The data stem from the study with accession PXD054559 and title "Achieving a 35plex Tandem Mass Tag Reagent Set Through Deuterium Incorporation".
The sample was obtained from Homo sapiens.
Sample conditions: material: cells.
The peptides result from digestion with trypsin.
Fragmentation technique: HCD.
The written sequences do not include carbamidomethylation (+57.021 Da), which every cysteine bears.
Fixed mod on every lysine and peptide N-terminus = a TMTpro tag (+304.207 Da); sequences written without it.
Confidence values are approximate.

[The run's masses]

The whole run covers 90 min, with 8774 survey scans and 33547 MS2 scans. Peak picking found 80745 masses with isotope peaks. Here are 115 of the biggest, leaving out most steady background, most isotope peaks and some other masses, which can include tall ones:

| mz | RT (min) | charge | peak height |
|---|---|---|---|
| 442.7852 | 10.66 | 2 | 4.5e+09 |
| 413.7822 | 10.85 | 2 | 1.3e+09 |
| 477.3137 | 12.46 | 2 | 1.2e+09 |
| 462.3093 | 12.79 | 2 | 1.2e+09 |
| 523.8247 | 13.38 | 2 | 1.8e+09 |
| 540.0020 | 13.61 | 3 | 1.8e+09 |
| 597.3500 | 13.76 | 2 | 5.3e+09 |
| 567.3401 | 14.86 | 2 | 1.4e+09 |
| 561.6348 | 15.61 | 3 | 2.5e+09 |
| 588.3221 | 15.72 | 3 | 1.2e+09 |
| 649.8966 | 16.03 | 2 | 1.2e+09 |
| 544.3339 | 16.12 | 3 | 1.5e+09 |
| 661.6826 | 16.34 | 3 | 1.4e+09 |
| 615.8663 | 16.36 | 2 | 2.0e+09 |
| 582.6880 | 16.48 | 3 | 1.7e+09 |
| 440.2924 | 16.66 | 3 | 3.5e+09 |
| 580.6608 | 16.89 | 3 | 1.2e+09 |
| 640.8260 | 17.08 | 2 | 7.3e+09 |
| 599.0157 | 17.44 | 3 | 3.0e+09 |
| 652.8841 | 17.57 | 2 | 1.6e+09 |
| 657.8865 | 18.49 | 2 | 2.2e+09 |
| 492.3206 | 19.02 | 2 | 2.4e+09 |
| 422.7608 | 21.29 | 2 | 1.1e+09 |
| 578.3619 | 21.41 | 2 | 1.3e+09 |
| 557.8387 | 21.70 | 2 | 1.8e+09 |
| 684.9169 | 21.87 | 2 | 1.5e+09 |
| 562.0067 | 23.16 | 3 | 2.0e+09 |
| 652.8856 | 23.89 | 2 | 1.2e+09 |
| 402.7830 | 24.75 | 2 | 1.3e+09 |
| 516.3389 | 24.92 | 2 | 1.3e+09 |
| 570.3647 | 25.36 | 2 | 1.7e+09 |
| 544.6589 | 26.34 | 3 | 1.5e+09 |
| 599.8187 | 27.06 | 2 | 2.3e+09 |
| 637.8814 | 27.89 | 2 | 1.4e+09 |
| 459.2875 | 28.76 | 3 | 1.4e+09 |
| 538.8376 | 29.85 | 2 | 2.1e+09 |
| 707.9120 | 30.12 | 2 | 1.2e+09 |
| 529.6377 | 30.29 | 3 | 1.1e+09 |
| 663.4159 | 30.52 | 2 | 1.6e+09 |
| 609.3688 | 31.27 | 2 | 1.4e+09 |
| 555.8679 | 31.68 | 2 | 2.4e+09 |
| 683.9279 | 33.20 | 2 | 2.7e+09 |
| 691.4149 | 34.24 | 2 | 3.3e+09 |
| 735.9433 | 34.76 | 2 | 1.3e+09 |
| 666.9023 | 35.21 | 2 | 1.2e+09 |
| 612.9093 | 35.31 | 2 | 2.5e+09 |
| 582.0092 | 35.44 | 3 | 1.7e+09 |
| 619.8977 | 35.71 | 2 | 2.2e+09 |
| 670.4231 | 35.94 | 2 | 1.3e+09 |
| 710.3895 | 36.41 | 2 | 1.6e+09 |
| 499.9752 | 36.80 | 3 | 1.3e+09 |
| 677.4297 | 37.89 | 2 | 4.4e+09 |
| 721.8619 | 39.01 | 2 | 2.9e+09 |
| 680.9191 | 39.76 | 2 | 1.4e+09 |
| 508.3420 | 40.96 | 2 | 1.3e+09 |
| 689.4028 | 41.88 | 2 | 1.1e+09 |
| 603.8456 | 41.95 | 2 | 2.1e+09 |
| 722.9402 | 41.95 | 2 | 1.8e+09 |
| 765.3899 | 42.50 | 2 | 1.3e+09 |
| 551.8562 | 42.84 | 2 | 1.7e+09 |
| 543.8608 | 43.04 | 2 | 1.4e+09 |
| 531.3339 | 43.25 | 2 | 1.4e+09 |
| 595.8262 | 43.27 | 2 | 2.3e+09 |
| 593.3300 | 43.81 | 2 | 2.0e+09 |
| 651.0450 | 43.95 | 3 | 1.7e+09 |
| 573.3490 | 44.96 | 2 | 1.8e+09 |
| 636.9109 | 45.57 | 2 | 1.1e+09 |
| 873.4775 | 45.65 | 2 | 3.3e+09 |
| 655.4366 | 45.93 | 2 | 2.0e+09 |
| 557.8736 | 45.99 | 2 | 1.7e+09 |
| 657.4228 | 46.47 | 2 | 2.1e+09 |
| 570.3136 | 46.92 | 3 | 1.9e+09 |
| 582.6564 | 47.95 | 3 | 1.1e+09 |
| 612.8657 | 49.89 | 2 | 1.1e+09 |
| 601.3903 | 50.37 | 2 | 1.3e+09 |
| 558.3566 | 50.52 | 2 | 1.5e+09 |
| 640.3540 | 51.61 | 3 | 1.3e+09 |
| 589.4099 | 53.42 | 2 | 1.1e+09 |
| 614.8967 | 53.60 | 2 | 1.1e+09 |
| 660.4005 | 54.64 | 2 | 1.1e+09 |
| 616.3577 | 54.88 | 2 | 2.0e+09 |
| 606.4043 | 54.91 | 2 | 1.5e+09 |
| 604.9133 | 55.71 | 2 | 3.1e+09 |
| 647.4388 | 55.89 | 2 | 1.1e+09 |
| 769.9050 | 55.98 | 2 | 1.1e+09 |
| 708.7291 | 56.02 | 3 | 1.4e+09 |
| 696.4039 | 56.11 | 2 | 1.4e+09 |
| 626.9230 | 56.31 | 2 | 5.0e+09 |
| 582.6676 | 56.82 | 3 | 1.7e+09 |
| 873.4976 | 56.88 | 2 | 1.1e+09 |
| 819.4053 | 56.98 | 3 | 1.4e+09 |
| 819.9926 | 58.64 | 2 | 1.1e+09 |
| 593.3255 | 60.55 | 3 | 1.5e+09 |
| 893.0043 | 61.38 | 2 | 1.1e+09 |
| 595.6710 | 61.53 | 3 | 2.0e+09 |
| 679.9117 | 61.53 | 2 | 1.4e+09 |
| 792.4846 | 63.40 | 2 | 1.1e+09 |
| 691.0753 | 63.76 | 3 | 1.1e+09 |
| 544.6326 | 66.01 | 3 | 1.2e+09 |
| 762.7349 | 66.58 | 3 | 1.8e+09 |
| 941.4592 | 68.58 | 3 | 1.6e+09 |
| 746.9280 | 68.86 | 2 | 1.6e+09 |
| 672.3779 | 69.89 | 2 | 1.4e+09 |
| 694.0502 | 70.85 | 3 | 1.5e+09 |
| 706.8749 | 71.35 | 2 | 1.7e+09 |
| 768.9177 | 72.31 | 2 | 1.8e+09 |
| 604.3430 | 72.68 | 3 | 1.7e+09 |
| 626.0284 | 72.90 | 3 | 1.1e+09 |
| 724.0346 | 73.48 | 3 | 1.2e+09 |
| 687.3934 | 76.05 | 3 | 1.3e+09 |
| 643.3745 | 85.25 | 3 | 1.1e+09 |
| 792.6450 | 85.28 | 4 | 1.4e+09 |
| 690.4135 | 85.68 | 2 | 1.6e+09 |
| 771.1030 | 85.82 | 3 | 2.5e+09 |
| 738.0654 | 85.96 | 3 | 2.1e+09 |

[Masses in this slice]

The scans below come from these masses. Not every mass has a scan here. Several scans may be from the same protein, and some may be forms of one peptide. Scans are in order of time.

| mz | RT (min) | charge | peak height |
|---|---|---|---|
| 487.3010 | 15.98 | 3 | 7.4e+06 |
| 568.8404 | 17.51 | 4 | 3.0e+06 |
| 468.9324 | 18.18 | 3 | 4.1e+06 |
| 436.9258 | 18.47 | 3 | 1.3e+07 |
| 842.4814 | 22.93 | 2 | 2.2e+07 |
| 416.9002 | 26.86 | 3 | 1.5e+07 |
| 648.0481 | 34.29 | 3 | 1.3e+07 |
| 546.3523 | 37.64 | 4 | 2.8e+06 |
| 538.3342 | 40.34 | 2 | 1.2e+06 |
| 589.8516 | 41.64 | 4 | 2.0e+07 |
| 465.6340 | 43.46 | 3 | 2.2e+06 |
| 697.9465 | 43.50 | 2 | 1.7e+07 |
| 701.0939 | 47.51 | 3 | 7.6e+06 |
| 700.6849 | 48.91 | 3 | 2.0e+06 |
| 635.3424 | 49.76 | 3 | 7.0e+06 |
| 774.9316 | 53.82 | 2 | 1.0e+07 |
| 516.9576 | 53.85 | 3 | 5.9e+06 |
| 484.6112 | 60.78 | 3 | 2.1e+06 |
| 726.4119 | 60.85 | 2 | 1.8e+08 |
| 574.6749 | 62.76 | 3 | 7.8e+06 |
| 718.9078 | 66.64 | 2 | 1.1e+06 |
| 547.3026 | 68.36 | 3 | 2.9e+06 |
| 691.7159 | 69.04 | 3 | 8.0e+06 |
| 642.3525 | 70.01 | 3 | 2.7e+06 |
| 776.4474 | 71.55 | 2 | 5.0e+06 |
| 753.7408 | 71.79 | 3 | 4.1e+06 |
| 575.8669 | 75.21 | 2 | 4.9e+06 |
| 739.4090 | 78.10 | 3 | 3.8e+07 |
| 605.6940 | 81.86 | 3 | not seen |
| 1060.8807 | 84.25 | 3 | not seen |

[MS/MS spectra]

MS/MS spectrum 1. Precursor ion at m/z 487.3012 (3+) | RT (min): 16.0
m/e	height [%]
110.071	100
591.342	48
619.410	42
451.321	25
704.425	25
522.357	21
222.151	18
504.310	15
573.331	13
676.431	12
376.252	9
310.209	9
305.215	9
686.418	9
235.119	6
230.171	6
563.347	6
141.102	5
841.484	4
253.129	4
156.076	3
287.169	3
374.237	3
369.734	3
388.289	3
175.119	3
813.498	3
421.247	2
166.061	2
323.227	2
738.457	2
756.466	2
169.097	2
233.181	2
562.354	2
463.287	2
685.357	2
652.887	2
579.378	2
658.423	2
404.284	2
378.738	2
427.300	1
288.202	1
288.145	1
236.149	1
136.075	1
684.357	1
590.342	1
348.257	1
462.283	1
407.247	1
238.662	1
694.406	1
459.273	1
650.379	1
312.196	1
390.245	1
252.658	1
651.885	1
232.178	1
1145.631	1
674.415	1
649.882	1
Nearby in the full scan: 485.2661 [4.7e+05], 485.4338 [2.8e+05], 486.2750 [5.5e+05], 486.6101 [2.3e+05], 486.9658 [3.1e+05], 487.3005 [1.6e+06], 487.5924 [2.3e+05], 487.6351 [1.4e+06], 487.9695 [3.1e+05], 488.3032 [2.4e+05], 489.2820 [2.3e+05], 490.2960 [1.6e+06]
Best match: AQSIHPAK
Estimated confidence: 99%
Source protein: Tuberin (TSC2, P49815)
Peak identities: immonium H at 110.071, b3 at 591.342, y3 at 619.410, y1 at 451.321, b4 at 704.425, y2 at 522.357, b2 at 504.310, b3-18 at 573.331, a4 at 676.431, b1 at 376.252, y3^2+ at 310.209, tag ion at 305.215, b4-18 at 686.418, internal HP at 235.119, a3 at 563.347, internal PA-28 at 141.102, b5 at 841.484, b5^2+ at 421.247, y4-18 at 738.457, y4 at 756.466, internal PA at 169.097, y4^2+ at 378.738, a1 at 348.257

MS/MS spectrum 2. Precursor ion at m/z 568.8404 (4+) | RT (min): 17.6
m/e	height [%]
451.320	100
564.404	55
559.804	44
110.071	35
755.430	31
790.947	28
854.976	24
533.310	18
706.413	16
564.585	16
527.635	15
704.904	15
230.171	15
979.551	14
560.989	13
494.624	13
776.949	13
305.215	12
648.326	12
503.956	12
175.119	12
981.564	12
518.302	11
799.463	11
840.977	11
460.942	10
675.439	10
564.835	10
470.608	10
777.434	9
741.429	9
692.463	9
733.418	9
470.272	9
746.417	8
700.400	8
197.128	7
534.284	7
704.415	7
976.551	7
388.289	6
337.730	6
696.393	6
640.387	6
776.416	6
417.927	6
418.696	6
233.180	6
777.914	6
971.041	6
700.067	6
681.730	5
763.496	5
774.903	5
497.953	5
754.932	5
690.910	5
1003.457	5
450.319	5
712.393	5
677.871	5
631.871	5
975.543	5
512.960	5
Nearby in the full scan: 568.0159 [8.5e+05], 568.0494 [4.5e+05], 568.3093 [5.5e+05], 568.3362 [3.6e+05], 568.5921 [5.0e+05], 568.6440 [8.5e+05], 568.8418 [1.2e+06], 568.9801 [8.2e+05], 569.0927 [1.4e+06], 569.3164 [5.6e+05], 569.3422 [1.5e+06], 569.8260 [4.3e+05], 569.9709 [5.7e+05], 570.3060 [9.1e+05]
Best match: RKQEEETAQLK
Estimated confidence: 95%
Source protein: Isoform 5 of Rab GTPase-activating protein 1-like (RABGAP1L, Q5R372-5) (or a close relative)
Peak identities: y1 at 451.320, y2 at 564.404, b7^2+ at 755.430, b8^2+ at 790.947, b9^2+ at 854.976, p-17^4+ at 564.585, b8^3+ at 527.635, b6^2+ at 704.904, tag ion at 305.215, b7^3+ at 503.956, y3-17 at 675.439, p-17^4+ 13C at 564.835, b6^3+ 13C at 470.608, y3 at 692.463, b6^3+ at 470.272, b7-18^2+ at 746.417, b6-17^2+ at 696.393, b5^2+ at 640.387, y4 at 763.496, b5-17^2+ at 631.871

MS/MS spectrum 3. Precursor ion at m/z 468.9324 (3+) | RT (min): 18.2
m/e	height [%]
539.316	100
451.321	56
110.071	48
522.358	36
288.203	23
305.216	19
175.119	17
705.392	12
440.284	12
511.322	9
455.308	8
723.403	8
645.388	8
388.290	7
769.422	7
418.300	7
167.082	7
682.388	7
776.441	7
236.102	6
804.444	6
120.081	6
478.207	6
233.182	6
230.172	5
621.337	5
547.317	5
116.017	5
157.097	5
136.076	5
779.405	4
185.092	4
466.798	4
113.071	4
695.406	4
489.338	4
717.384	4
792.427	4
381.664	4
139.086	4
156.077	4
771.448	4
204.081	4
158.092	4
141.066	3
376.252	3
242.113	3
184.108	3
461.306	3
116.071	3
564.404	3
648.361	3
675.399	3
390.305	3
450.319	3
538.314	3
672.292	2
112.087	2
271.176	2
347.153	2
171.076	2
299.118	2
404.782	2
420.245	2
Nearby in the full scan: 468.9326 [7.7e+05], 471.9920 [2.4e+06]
Best match: YAPSCAK
Estimated confidence: 80%
Alternative assignments: something else - 20%
Source protein: PDZ and LIM domain protein 7 (PDLIM7, Q9NR12), if the peptide is right
Peak identities: b2 at 539.316, y1 at 451.321, y2 at 522.358, tag ion at 305.216, b4-18 at 705.392, a1 at 440.284, a2 at 511.322, b4 at 723.403, y4 at 769.422, internal PS-18 at 167.082, y3 at 682.388, internal PS-28 at 157.097, immonium Y at 136.076, internal PS at 185.092, a4 at 695.406

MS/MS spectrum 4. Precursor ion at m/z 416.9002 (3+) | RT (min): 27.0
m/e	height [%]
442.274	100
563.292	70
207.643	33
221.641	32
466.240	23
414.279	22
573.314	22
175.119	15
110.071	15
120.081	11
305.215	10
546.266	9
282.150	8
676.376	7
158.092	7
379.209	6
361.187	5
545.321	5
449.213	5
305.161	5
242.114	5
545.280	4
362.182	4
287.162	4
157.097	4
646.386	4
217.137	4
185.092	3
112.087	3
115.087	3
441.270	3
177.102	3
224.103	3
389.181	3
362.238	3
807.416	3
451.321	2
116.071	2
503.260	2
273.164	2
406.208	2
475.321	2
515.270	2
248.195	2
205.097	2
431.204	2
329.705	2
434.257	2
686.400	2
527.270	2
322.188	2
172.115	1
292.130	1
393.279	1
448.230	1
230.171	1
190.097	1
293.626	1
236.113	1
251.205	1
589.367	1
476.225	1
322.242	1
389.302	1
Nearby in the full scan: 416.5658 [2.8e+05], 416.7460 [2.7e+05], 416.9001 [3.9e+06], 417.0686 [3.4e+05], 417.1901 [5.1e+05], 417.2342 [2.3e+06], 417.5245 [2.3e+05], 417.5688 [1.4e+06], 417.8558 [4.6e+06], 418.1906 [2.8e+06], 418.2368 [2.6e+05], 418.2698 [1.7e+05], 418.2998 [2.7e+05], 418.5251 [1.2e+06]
Best match: HMLPSGFR
Estimated confidence: 99%
Source protein: Large ribosomal subunit protein eL32 (RPL32, P62910)
Peak identities: b1 at 442.274, y5 at 563.292, b1^2+ at 221.641, y4 at 466.240, a1 at 414.279, b2 at 573.314, y1 at 175.119, immonium H at 110.071, immonium F at 120.081, tag ion at 305.215, y5-17 at 546.266, y5^2+ at 282.150, y6 at 676.376, y1-17 at 158.092, y3 at 379.209, a2 at 545.321, y4-17 at 449.213, y2-17 at 305.161, internal PSG at 242.114, y5-18 at 545.280, y3-17 at 362.182, b2^2+ at 287.162, internal PS-28 at 157.097, internal PS at 185.092, immonium R-17 at 112.087, internal GF-28 at 177.102, internal PSG-18 at 224.103, internal PSGF at 389.181, y7 at 807.416, internal GF at 205.097, b3 at 686.400, y2 at 322.188, internal SGF at 292.130, y4-18 at 448.230

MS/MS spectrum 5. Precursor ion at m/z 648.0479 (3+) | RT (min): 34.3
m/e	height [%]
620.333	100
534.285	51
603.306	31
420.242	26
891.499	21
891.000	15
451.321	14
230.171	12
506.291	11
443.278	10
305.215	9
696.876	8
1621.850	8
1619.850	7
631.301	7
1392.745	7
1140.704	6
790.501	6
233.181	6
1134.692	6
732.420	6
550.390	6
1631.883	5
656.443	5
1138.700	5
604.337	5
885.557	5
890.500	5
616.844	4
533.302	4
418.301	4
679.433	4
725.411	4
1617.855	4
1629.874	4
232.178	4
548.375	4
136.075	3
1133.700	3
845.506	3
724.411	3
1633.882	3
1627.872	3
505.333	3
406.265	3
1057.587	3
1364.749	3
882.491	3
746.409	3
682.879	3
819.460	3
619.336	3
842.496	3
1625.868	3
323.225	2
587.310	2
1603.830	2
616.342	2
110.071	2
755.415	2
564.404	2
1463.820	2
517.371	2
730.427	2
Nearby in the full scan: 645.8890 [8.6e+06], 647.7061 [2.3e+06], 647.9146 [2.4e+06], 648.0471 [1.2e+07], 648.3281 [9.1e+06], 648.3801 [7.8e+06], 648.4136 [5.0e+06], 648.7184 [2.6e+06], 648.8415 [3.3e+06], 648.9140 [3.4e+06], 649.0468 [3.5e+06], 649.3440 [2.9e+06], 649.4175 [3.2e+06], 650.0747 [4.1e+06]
Best match: IVRPDNTYEVK
Estimated confidence: 99%
Source protein: Calreticulin (CALR, P27797)
Peak identities: y1 at 451.321, b5^2+ at 443.278, tag ion at 305.215, b9^2+ at 696.876, b9 at 1392.745, y2 at 550.390, b3-17 at 656.443, b5 at 885.557, b1 at 418.301, y3 at 679.433, immonium Y at 136.075, y6 at 1057.587, a9 at 1364.749, b10^2+ at 746.409, y4 at 842.496, b2 at 517.371

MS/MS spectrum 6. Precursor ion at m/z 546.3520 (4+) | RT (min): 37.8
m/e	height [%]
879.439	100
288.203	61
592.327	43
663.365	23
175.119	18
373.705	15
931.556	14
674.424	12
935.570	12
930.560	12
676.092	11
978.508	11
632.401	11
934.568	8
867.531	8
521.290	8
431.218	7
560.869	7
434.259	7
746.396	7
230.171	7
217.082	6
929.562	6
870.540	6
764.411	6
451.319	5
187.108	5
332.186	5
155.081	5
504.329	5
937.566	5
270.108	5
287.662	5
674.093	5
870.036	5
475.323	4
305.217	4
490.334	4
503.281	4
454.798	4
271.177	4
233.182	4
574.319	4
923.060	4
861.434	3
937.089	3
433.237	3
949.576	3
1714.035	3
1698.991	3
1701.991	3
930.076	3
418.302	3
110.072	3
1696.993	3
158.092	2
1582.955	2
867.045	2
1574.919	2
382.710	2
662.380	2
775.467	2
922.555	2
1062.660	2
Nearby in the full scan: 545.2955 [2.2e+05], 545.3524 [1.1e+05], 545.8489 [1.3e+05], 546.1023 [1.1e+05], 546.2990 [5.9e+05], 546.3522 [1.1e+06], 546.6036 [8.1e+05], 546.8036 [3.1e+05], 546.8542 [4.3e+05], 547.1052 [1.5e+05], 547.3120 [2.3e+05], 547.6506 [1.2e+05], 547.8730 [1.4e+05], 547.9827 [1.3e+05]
Best match: GKNVLINKDIR
Estimated confidence: 99%
Source protein: Calreticulin (CALR, P27797)
Peak identities: y2 at 288.203, y1 at 175.119, y5-18 at 931.556, b9^3+ at 632.401, b5^2+ at 560.869, b4^2+ at 504.329, b3^2+ at 454.798, y2-17 at 271.177, y5 at 949.576, y1-17 at 158.092, internal NKD at 662.380, internal INKD at 775.467, y6 at 1062.660

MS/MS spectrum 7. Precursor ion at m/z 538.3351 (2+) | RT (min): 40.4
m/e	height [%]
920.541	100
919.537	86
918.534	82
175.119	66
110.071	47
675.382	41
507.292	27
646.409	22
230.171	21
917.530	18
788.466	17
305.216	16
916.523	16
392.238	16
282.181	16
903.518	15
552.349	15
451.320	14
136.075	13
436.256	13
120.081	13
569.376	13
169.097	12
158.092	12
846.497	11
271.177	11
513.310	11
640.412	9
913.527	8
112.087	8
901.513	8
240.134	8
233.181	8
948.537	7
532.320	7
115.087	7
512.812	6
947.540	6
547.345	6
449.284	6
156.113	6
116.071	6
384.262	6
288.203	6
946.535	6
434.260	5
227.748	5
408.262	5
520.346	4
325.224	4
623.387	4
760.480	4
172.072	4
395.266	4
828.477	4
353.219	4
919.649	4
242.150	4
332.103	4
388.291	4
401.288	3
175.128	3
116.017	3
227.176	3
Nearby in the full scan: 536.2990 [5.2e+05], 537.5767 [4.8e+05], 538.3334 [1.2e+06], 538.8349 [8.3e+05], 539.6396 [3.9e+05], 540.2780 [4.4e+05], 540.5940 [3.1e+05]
Best match: MAAPILR
Estimated confidence: 80%
Alternative assignments: MAPAILR - 15%
These differ by one swap of neighbours.
Source protein: Tyrosine--tRNA ligase, mitochondrial (YARS2, Q9Y2Z4), if the peptide is right
Peak identities under the best match: y1 at 175.119, b4 at 675.382, b2 at 507.292, b5 at 788.466, tag ion at 305.216, internal API at 282.181, y5-17 at 552.349, b1 at 436.256, y5 at 569.376, y1-17 at 158.092, y2-17 at 271.177, y6 at 640.412, immonium R-17 at 112.087, internal AAP at 240.134, y3-17 at 384.262, y2 at 288.203, a1 at 408.262, y6-17 at 623.387, internal APIL at 395.266, internal AAPI at 353.219, y3 at 401.288

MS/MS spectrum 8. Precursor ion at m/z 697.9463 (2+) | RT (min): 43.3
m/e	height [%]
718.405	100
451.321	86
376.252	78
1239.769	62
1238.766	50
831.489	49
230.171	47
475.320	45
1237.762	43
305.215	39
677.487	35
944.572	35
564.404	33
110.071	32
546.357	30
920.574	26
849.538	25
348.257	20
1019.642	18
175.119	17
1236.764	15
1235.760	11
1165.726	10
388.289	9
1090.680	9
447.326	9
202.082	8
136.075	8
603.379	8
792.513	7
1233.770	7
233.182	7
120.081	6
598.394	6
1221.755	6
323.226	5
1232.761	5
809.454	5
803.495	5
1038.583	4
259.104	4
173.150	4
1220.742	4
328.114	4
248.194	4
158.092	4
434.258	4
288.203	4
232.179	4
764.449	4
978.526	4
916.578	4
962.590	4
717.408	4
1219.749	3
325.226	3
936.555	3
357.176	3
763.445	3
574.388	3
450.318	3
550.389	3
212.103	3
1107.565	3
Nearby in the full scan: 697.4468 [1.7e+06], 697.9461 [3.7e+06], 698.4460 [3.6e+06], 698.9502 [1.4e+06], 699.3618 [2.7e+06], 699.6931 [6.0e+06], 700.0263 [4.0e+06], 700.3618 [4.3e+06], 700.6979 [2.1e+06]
Best match: AVAGDIIK
Estimated confidence: 99%
Source protein: RPA-related protein RADX (RADX, Q6NSI4)
Peak identities: b5 at 718.405, y1 at 451.321, b1 at 376.252, b6 at 831.489, b2 at 475.320, tag ion at 305.215, y3 at 677.487, b7 at 944.572, y2 at 564.404, b3 at 546.357, y6 at 920.574, y5 at 849.538, a1 at 348.257, y7 at 1019.642, a2 at 447.326, b4 at 603.379, y4 at 792.513, a6 at 803.495, a7 at 916.578, internal AGDI at 357.176

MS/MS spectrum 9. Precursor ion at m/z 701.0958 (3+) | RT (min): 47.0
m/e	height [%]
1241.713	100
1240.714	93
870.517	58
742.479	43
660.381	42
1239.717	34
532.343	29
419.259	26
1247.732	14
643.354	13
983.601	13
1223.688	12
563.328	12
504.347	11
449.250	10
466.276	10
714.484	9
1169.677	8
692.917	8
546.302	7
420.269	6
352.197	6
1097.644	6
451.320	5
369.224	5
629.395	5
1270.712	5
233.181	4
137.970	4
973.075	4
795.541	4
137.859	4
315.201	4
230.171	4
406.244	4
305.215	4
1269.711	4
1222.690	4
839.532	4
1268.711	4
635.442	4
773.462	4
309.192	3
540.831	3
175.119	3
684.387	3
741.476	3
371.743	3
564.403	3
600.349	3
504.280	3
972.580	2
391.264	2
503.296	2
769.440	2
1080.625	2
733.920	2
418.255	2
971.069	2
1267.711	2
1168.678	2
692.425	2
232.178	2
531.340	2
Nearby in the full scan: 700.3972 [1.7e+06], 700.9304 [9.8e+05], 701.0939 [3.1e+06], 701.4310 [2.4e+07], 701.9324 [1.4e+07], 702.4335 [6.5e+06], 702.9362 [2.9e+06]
Best match: DKLDETGVALK
Estimated confidence: 80%
Alternative assignments: DKDTGELVALK - 10%
Another sequence also explains some of the peaks.
Source protein: DNA topoisomerase 2-beta (TOP2B, Q02880), if the peptide is right
Peak identities under the best match: y1 at 451.320, tag ion at 305.215, y3 at 635.442, b4^2+ at 540.831, b7^2+ at 684.387, y2 at 564.403, b9^2+ at 769.440, b8^2+ at 733.920

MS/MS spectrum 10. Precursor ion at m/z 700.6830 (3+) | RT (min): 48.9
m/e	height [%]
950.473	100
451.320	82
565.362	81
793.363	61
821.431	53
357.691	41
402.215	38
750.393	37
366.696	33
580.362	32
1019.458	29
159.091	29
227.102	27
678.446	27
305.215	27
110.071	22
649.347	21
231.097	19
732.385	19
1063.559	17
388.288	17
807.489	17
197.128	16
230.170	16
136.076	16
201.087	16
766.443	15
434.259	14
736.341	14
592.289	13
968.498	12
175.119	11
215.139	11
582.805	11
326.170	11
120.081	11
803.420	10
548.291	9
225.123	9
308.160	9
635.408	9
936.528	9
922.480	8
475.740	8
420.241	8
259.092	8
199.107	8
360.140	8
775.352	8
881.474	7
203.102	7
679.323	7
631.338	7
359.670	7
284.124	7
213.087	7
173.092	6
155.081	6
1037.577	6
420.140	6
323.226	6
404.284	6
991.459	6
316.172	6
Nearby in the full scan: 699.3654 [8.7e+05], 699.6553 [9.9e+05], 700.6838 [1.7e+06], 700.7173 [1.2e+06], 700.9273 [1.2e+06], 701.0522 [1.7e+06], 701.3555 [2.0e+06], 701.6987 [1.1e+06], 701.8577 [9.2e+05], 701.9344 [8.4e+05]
Best match: DGDSGGPELSDWEK
Estimated confidence: 99%
Source protein: Serine/threonine-protein phosphatase 2A regulatory subunit B'' subunit beta (PPP2R3B, Q9Y5P8)
Peak identities: y1 at 451.320, b6 at 793.363, y2 at 580.362, b8 at 1019.458, immonium W at 159.091, tag ion at 305.215, y3 at 766.443, b5 at 736.341, b3 at 592.289, y5 at 968.498, b1 at 420.241, b6-18 at 775.352, y4 at 881.474, b4 at 679.323, internal GPE at 284.124, a8 at 991.459

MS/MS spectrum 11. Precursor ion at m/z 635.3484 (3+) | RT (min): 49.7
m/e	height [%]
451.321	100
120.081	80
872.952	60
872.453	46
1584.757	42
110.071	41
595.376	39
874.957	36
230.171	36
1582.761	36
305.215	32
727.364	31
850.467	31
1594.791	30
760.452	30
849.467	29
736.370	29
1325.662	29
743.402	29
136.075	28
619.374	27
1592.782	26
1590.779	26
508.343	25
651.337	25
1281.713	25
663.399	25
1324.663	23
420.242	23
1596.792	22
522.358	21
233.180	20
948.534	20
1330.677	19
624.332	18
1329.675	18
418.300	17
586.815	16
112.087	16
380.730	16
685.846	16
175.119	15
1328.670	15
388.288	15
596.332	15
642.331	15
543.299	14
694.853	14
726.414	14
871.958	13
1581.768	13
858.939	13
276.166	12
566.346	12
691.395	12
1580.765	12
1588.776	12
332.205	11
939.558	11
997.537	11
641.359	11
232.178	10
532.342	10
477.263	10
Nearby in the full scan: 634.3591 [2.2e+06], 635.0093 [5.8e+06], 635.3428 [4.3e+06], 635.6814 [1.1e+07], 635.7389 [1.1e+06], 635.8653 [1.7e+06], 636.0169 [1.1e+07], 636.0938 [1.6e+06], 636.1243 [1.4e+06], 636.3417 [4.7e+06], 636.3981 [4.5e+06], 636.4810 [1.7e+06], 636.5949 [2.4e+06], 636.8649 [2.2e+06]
Best match: unknown

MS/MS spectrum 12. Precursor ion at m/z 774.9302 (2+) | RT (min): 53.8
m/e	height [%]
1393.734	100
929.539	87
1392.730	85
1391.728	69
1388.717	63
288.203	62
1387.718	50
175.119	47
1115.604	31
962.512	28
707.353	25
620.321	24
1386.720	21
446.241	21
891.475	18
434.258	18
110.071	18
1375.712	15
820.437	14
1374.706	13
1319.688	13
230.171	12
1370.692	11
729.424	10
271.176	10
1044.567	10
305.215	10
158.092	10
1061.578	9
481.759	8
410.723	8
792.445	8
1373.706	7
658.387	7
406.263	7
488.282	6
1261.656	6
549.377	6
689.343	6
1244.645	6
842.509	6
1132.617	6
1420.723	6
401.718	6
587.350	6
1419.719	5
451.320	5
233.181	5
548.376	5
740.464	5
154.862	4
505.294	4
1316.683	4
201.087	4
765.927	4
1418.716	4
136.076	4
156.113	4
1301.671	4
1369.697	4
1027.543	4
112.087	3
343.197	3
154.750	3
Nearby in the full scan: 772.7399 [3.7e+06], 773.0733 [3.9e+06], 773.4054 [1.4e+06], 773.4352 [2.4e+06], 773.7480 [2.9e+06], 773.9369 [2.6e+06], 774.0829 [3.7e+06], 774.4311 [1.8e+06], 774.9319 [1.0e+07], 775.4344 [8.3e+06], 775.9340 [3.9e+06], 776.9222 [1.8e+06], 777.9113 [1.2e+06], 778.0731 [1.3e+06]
Best match: EADSIAAVAELR
Estimated confidence: 99%
Source protein: Ecotropic viral integration site 5 protein homolog (EVI5, O60447)
Peak identities: y9 at 929.539, y2 at 288.203, y1 at 175.119, y11 at 1115.604, b7 at 962.512, b4 at 707.353, b3 at 620.321, b6 at 891.475, b1 at 434.258, b5 at 820.437, y7 at 729.424, y2-17 at 271.176, y10 at 1044.567, tag ion at 305.215, y1-17 at 158.092, b8 at 1061.578, a5 at 792.445, y6 at 658.387, a1 at 406.263, y4 at 488.282, b10 at 1261.656, b4-18 at 689.343, y8 at 842.509, b9 at 1132.617, y5 at 587.350, b2 at 505.294, internal AE at 201.087, p-18^2+ at 765.927, y10-17 at 1027.543, immonium R-17 at 112.087, internal SIAA at 343.197

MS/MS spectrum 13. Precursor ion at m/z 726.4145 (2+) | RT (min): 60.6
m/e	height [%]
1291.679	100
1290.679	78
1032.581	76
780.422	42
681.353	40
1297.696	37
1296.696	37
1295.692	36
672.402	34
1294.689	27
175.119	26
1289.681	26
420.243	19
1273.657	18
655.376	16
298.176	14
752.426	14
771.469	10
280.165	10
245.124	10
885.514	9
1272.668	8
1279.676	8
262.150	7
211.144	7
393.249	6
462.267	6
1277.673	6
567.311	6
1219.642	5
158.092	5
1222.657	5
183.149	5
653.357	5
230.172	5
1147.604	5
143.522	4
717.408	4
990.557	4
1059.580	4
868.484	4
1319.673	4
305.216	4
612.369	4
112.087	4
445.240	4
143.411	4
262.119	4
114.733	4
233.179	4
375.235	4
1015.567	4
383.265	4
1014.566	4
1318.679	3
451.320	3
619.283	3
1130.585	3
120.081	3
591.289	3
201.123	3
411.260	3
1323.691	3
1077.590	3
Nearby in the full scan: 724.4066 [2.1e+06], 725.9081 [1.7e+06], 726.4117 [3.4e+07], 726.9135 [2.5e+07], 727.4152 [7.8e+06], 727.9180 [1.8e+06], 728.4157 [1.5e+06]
Best match: DFNVPLSISR
Estimated confidence: 99%
Source protein: PDZ and LIM domain protein 7 (PDLIM7, Q9NR12)
Peak identities: y9 at 1032.581, b4 at 780.422, b3 at 681.353, y6 at 672.402, y1 at 175.119, b1 at 420.243, y6-17 at 655.376, internal PLS at 298.176, a4 at 752.426, y7 at 771.469, internal PLS-18 at 280.165, y2-17 at 245.124, y8 at 885.514, y2 at 262.150, internal PL at 211.144, y4 at 462.267, b2 at 567.311, y1-17 at 158.092, internal PL-28 at 183.149, a3 at 653.357, p-18^2+ at 717.408, b6 at 990.557, b7-18 at 1059.580, y8-17 at 868.484, tag ion at 305.216, immonium R-17 at 112.087, y4-17 at 445.240, internal FN at 262.119, y3 at 375.235, y9-18 13C at 1015.567, y9-18 at 1014.566, immonium F at 120.081, internal LS at 201.123, internal PLSI at 411.260, b7 at 1077.590

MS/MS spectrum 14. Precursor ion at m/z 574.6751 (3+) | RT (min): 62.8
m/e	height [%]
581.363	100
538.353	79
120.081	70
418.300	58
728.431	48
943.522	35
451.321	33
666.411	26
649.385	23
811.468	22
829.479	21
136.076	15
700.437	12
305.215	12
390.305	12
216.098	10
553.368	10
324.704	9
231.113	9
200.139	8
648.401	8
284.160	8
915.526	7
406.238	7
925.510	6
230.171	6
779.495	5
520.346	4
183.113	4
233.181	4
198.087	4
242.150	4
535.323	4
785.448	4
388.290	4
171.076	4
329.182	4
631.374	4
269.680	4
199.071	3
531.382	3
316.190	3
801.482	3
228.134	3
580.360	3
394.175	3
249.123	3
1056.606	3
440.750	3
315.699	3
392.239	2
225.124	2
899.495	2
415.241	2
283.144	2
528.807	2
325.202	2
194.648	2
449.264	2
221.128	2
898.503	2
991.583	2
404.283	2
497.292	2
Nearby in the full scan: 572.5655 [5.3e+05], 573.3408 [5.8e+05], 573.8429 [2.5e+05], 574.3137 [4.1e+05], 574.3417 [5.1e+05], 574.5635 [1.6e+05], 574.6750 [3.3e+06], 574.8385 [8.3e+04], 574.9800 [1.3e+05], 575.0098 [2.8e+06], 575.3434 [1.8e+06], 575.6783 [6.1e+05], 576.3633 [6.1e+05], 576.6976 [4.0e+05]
Best match: LYFTNLQSK
Estimated confidence: 99%
Source protein: Mechanosensitive cation channel TMEM63B (TMEM63B, Q5T3F8)
Peak identities: b2 at 581.363, y2 at 538.353, immonium F at 120.081, b1 at 418.300, b3 at 728.431, b5 at 943.522, y1 at 451.321, y3 at 666.411, y3-17 at 649.385, b4-18 at 811.468, b4 at 829.479, immonium Y at 136.076, a3 at 700.437, tag ion at 305.215, a1 at 390.305, internal TN at 216.098, a2 at 553.368, y3-18^2+ at 324.704, internal FT-18 at 231.113, internal NL-28 at 200.139, y3-18 at 648.401, a5 at 915.526, b5-18 at 925.510, y4 at 779.495, y2-18 at 520.346, internal TN-18 at 198.087, internal LQ at 242.150, internal TNL at 329.182, y2^2+ at 269.680, a4 at 801.482, internal NL at 228.134, internal FT at 249.123, b6 at 1056.606, internal FT-28 at 221.128

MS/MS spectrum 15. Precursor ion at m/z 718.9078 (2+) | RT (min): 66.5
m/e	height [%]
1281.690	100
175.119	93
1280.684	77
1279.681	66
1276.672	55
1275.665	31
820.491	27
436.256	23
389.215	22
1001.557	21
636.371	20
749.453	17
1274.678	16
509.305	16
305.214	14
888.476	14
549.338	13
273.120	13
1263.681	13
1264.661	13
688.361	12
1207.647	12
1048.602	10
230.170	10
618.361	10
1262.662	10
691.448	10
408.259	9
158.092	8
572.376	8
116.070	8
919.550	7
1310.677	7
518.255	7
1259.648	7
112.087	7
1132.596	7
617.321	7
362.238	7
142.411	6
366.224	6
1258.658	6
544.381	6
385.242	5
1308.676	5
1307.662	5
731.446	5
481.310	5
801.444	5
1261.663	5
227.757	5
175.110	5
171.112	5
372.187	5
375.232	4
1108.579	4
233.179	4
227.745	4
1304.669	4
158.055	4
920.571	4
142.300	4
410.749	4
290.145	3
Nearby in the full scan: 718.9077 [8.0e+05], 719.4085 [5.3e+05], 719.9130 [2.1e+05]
Best match: MLSIAVEVDR
Estimated confidence: 99%
Source protein: Isoform 5 of SUMO-interacting motif-containing protein 1 (SIMC1, Q8NDZ2-5) (or a close relative)
Peak identities: y1 at 175.119, b5 at 820.491, b1 at 436.256, y3 at 389.215, y9 at 1001.557, b3 at 636.371, b4 at 749.453, tag ion at 305.214, y8 at 888.476, b2 at 549.338, y2-17 at 273.120, y6 at 688.361, b7 at 1048.602, b3-18 at 618.361, a1 at 408.259, y1-17 at 158.092, b6 at 919.550, y4 at 518.255, immonium R-17 at 112.087, y5 at 617.321, internal LSIA at 385.242, b4-18 at 731.446, y7 at 801.444, y3-17 at 372.187, y2 at 290.145

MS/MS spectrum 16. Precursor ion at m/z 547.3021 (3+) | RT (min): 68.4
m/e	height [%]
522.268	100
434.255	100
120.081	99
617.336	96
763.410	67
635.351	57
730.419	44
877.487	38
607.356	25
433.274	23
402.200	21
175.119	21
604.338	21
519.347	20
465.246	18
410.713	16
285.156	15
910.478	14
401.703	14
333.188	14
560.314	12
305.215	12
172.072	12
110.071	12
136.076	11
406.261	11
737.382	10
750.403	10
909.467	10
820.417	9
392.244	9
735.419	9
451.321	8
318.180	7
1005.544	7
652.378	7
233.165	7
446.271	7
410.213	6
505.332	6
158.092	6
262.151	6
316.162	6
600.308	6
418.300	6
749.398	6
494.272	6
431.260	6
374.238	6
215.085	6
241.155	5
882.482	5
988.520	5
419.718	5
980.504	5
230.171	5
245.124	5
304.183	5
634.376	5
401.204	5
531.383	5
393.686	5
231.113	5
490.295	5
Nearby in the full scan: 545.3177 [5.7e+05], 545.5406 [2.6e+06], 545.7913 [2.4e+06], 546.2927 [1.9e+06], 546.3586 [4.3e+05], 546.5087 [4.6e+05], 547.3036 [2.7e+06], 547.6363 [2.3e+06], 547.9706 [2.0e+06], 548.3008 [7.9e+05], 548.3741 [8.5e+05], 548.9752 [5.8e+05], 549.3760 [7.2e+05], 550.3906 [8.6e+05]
Best match: CGLQFLGNIASR
Estimated confidence: 99%
Source protein: Ataxin-10 (ATXN10, Q9UBB4)
Peak identities: b2 at 522.268, immonium F at 120.081, y6 at 617.336, b4 at 763.410, b3 at 635.351, y7 at 730.419, y8 at 877.487, a3 at 607.356, y1 at 175.119, b1 at 465.246, internal LGN at 285.156, b5 at 910.478, y3 at 333.188, y5 at 560.314, tag ion at 305.215, internal GN at 172.072, a4 at 735.419, internal FLG at 318.180, y9 at 1005.544, y4 at 446.271, y1-17 at 158.092, y2 at 262.151, y3-17 at 316.162, y6-17 at 600.308, a2 at 494.272, a5 at 882.482, y9-17 at 988.520, y2-17 at 245.124

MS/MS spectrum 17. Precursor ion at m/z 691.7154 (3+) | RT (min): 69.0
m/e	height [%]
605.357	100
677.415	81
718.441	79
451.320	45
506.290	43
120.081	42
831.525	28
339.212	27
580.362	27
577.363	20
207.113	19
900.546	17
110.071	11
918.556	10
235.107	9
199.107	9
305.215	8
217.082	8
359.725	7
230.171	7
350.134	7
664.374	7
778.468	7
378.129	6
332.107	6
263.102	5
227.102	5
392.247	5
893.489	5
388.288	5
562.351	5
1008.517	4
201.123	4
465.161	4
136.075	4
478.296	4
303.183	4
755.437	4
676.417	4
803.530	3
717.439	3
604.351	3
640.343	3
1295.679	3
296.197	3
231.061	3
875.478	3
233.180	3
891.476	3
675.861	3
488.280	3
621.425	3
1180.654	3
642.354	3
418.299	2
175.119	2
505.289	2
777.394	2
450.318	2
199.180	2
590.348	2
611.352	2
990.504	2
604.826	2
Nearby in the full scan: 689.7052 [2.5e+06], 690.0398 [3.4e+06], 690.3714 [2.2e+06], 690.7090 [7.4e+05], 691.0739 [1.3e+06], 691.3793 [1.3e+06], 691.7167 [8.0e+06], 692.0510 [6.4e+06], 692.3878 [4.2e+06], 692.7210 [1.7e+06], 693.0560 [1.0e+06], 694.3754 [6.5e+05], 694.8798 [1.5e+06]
Best match: SNVLLSFDDTPEK
Estimated confidence: 99%
Source protein: Tuberin (TSC2, P49815)
Peak identities: b3 at 605.357, y3 at 677.415, b4 at 718.441, y1 at 451.320, b2 at 506.290, immonium F at 120.081, b5 at 831.525, y3^2+ at 339.212, y2 at 580.362, a3 at 577.363, internal SF-28 at 207.113, b6-18 at 900.546, b6 at 918.556, internal SF at 235.107, internal TP at 199.107, tag ion at 305.215, internal DT at 217.082, internal SFD at 350.134, y4 at 778.468, internal FDD at 378.129, internal DDT at 332.107, internal FD at 263.102, internal PE at 227.102, b1 at 392.247, y5 at 893.489, y2-18 at 562.351, y6 at 1008.517, internal LS at 201.123, internal SFDD at 465.161, a2 at 478.296, a5 at 803.530, b9 at 1295.679, internal DD at 231.061, y5-18 at 875.478, b2-18 at 488.280, b8 at 1180.654, y6-18 at 990.504

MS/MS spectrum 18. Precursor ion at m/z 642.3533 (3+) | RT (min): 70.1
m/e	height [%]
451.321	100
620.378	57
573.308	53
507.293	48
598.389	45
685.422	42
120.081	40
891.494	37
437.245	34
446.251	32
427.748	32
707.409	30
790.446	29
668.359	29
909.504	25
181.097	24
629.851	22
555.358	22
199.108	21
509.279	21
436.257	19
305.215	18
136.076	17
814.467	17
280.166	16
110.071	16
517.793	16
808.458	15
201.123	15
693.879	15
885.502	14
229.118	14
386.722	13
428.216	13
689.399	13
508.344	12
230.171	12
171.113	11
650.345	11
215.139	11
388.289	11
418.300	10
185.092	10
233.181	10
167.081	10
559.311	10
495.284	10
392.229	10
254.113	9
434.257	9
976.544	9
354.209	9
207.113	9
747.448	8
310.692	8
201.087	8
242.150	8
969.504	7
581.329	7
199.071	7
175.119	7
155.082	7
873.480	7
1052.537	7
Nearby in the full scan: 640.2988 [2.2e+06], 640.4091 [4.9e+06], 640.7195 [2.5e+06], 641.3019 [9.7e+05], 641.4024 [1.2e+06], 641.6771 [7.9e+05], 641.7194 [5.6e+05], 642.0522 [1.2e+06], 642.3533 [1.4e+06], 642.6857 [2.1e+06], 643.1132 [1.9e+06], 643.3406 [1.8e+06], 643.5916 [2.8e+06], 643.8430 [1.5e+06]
Best match: MALSTTMAESFK
Estimated confidence: 99%
Source protein: Bargin (BARGIN, Q6ZT62) (or a close relative)
Peak identities: y1 at 451.321, b3 at 620.378, b2 at 507.293, y2 at 598.389, y3 at 685.422, immonium F at 120.081, b6-18 at 891.494, b4 at 707.409, b5-18 at 790.446, b6 at 909.504, b1 at 436.257, tag ion at 305.215, y4 at 814.467, b5 at 808.458, internal LS at 201.123, y5 at 885.502, b4-18 at 689.399, internal AE at 201.087

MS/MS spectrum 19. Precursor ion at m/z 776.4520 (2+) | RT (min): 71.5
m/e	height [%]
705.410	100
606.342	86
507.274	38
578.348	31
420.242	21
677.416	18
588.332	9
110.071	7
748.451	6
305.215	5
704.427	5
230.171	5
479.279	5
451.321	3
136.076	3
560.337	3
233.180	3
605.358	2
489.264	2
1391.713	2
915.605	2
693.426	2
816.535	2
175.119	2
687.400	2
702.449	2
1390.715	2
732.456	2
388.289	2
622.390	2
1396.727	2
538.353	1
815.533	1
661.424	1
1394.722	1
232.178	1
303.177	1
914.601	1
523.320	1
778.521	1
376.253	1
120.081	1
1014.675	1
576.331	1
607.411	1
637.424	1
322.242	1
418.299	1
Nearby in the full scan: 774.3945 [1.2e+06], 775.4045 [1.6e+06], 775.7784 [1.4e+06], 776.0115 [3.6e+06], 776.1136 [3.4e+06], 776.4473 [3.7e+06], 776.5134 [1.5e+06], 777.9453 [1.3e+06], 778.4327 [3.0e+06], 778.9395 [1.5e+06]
Best match: LNALGFSLEQR
Estimated confidence: 50%
Alternative assignments: something else - 50%
Source protein: Cytospin-A (SPECC1L, Q69YQ0), if the peptide is right
Peak identities: tag ion at 305.215, y1 at 175.119, y2 at 303.177, immonium F at 120.081, b1 at 418.299

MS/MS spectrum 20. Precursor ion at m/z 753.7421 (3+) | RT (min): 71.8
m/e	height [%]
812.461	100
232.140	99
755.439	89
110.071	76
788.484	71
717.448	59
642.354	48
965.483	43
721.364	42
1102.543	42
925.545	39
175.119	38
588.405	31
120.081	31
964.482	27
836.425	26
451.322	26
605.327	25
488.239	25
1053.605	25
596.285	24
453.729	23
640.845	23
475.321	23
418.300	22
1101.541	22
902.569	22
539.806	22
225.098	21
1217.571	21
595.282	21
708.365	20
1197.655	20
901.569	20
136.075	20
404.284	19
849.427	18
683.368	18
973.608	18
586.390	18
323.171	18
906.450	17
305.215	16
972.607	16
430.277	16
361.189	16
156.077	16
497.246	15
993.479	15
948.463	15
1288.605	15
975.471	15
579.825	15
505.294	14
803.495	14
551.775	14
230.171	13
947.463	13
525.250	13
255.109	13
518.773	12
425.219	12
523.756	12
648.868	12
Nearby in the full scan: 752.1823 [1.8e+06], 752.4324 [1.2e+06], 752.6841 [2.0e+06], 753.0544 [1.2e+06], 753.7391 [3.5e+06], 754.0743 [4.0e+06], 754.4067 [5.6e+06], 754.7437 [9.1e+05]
Best match: LGLEALAAN(deam)HQQLFTDGR
Estimated confidence: 70%
Alternative assignments: LGLEALAANHQQLFTDGR selected as M+1 - 15%; LGLEALAANHQ(deam)QLFTDGR - 5%
Source protein: Tyrosine--tRNA ligase, mitochondrial (YARS2, Q9Y2Z4)
Peak identities under the best match: y2 at 232.140, immonium H at 110.071, b5 at 788.484, b4 at 717.448, y1 at 175.119, b3 at 588.405, immonium F at 120.081, y8 at 964.482, y7 at 836.425, b2 at 475.321, b1 at 418.300, y9 at 1101.541, b6 13C at 902.569, y5 at 595.282, y6 at 708.365, b6 at 901.569, b7 13C at 973.608, tag ion at 305.215, b7 at 972.607, y8-17 13C at 948.463, y8-17 at 947.463

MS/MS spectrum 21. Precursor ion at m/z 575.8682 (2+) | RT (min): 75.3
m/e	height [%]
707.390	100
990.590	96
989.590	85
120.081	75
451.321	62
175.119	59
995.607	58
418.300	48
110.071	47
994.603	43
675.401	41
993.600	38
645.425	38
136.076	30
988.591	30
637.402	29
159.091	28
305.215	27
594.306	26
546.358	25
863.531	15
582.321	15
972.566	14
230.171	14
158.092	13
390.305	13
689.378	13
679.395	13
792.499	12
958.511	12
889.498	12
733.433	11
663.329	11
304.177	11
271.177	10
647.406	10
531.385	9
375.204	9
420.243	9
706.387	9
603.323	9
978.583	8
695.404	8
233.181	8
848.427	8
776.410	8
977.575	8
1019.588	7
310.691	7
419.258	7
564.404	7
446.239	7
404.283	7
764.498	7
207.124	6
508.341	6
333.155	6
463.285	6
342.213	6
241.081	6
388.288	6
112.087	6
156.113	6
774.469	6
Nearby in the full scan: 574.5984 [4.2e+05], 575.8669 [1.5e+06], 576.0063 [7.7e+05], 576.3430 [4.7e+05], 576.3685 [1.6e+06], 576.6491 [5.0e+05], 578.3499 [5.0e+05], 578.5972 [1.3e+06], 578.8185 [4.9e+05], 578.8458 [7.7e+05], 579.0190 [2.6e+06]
Best match: IQVFLAR
Estimated confidence: 40%
Alternative assignments: IQVFALR - 5%; something else - 55%
These differ by one swap of neighbours.
Source protein: Peripheral-type benzodiazepine receptor-associated protein 1 (TSPOAP1, O95153), if the peptide is right
Peak identities under the best match: immonium F at 120.081, y1 at 175.119, b1 at 418.300, b3 at 645.425, tag ion at 305.215, b2 at 546.358, y1-17 at 158.092, a1 at 390.305, b4 at 792.499, y6 at 733.433, internal QVF at 375.204, a4 at 764.498, y3-17 at 342.213, immonium R-17 at 112.087

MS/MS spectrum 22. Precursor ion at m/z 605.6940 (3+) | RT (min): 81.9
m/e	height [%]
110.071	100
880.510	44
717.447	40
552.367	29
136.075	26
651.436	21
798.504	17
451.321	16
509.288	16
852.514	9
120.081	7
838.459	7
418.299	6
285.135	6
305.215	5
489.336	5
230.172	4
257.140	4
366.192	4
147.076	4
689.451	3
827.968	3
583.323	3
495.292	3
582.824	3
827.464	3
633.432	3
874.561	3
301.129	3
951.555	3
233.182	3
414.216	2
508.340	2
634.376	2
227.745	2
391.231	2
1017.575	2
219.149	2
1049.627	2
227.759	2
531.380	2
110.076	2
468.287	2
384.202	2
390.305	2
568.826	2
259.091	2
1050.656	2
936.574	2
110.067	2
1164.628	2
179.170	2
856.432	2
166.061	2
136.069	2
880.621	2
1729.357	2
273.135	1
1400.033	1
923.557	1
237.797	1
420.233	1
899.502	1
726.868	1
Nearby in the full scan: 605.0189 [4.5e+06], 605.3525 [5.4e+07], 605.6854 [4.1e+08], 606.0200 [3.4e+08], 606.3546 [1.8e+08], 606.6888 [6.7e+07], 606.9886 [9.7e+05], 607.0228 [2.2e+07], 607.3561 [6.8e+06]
Best match: LADLYHFVTK
Estimated confidence: 99%
Source protein: Bargin (BARGIN, Q6ZT62) (or a close relative)
Peak identities: immonium H at 110.071, b5 at 880.510, b4 at 717.447, y2 at 552.367, immonium Y at 136.075, y3 at 651.436, y4 at 798.504, y1 at 451.321, b6^2+ at 509.288, a5 at 852.514, immonium F at 120.081, b1 at 418.299, internal HF at 285.135, tag ion at 305.215, b2 at 489.336, internal HF-28 at 257.140, a4 at 689.451, b7^2+ 13C at 583.323, b7^2+ at 582.824, y3-18 at 633.432, internal YH at 301.129, internal LYH at 414.216, b6 at 1017.575, y5^2+ at 468.287, internal HFV at 384.202, a1 at 390.305, b7 at 1164.628, internal YH-28 at 273.135

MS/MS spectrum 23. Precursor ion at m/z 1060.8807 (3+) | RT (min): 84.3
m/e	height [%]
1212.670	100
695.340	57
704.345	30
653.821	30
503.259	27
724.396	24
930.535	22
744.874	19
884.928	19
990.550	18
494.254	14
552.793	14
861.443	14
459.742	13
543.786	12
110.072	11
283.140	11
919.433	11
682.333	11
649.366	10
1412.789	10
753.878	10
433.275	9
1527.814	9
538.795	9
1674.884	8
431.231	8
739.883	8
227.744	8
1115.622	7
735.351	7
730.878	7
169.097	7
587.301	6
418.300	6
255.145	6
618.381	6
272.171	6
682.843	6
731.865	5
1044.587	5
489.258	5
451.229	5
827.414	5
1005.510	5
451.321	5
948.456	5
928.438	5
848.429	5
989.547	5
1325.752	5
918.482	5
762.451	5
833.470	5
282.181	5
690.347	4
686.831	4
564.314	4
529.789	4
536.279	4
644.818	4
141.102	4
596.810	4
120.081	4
Best match: QYQHGSVSDTVFDSIPANPALLTYPR
Estimated confidence: 99%
Source protein: Plakophilin-2 (PKP2, Q99959)
Peak identities: y11 at 1212.670, b10-18^2+ at 695.340, b10^2+ at 704.345, b9^2+ at 653.821, b6^2+ at 503.259, b3 at 724.396, y8 at 930.535, b11-18^2+ at 744.874, b13^2+ at 884.928, b6-18^2+ at 494.254, b7^2+ at 552.793, b4 at 861.443, b5^2+ at 459.742, b7-18^2+ at 543.786, immonium H at 110.072, internal PAN at 283.140, b14-18^2+ at 919.433, y5 at 649.366, y13 at 1412.789, b11^2+ at 753.878, b1 at 433.275, y14 at 1527.814, y15 at 1674.884, b4^2+ at 431.231, y10 at 1115.622, internal PA at 169.097, b8-18^2+ at 587.301, y2-17 at 255.145, y2 at 272.171, y9 at 1044.587, b5-17^2+ at 451.229, b12^2+ at 827.414, b6 at 1005.510, b14^2+ at 928.438, y12 at 1325.752, b5 at 918.482, y6 at 762.451, internal IPA at 282.181, internal PANPAL at 564.314, y4 at 536.279, b9-18^2+ at 644.818, internal PA-28 at 141.102, immonium F at 120.081

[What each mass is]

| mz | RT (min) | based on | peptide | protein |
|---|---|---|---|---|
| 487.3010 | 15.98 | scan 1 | AQSIHPAK | TSC2 |
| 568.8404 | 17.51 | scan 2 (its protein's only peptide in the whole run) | RKQEEETAQLK | RABGAP1L (or a close relative) (rests on one peptide) |
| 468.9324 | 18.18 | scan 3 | YAPSCAK (uncertain) | PDLIM7, if the peptide is right |
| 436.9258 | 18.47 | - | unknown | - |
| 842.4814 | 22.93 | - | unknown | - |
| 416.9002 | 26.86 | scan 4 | HMLPSGFR | RPL32 |
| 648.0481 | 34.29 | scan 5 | IVRPDNTYEVK | CALR |
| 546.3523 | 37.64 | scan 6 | GKNVLINKDIR | CALR |
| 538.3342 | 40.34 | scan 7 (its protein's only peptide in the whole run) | MAAPILR (uncertain) | YARS2, if the peptide is right (rests on one peptide) |
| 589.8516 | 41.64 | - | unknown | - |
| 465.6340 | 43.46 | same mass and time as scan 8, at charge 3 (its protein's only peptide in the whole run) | AVAGDIIK | RADX (rests on one peptide) |
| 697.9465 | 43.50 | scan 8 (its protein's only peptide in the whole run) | AVAGDIIK | RADX (rests on one peptide) |
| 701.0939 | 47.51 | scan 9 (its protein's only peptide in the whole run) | DKLDETGVALK (uncertain) | TOP2B, if the peptide is right (rests on one peptide) |
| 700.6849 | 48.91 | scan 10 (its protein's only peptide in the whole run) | DGDSGGPELSDWEK | PPP2R3B (rests on one peptide) |
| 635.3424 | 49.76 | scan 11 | unknown | - |
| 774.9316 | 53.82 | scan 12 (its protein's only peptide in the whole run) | EADSIAAVAELR | EVI5 (rests on one peptide) |
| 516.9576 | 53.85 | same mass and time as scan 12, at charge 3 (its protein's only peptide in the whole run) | EADSIAAVAELR | EVI5 (rests on one peptide) |
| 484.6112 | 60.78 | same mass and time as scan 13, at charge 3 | DFNVPLSISR | PDLIM7 |
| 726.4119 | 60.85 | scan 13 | DFNVPLSISR | PDLIM7 |
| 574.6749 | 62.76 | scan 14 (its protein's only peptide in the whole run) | LYFTNLQSK | TMEM63B (rests on one peptide) |
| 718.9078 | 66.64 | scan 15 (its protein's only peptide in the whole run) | MLSIAVEVDR | SIMC1 (or a close relative) (rests on one peptide) |
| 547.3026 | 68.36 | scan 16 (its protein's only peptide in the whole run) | CGLQFLGNIASR | ATXN10 (rests on one peptide) |
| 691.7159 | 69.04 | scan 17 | SNVLLSFDDTPEK | TSC2 |
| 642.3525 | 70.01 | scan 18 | MALSTTMAESFK | BARGIN (or a close relative) |
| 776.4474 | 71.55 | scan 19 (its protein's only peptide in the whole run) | LNALGFSLEQR (only a guess) | SPECC1L, if the peptide is right (rests on one peptide) |
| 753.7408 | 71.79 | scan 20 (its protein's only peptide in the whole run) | LGLEALAAN(deam)HQQLFTDGR (modification uncertain) | YARS2 (rests on one peptide) |
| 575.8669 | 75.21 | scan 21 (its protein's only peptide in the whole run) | IQVFLAR (only a guess) | TSPOAP1, if the peptide is right (rests on one peptide) |
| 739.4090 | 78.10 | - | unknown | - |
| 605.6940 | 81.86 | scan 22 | LADLYHFVTK | BARGIN (or a close relative) |
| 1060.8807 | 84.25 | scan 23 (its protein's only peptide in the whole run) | QYQHGSVSDTVFDSIPANPALLTYPR | PKP2 (rests on one peptide) |

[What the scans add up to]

- Scans 1 and 17: 2 peptides of Tuberin (TSC2, P49815). These scans cover residues 431-438 and 918-930 of its 1807 residues.
- Scans 5 and 6: 2 peptides of Calreticulin (CALR, P27797). These scans cover residues 152-162 and 175-185 of its 417 residues.
- Scans 18 and 22: 2 peptides of Bargin (BARGIN, Q6ZT62). These scans cover residues 83-94 and 218-227 of its 677 residues. Each could also come from a close relative.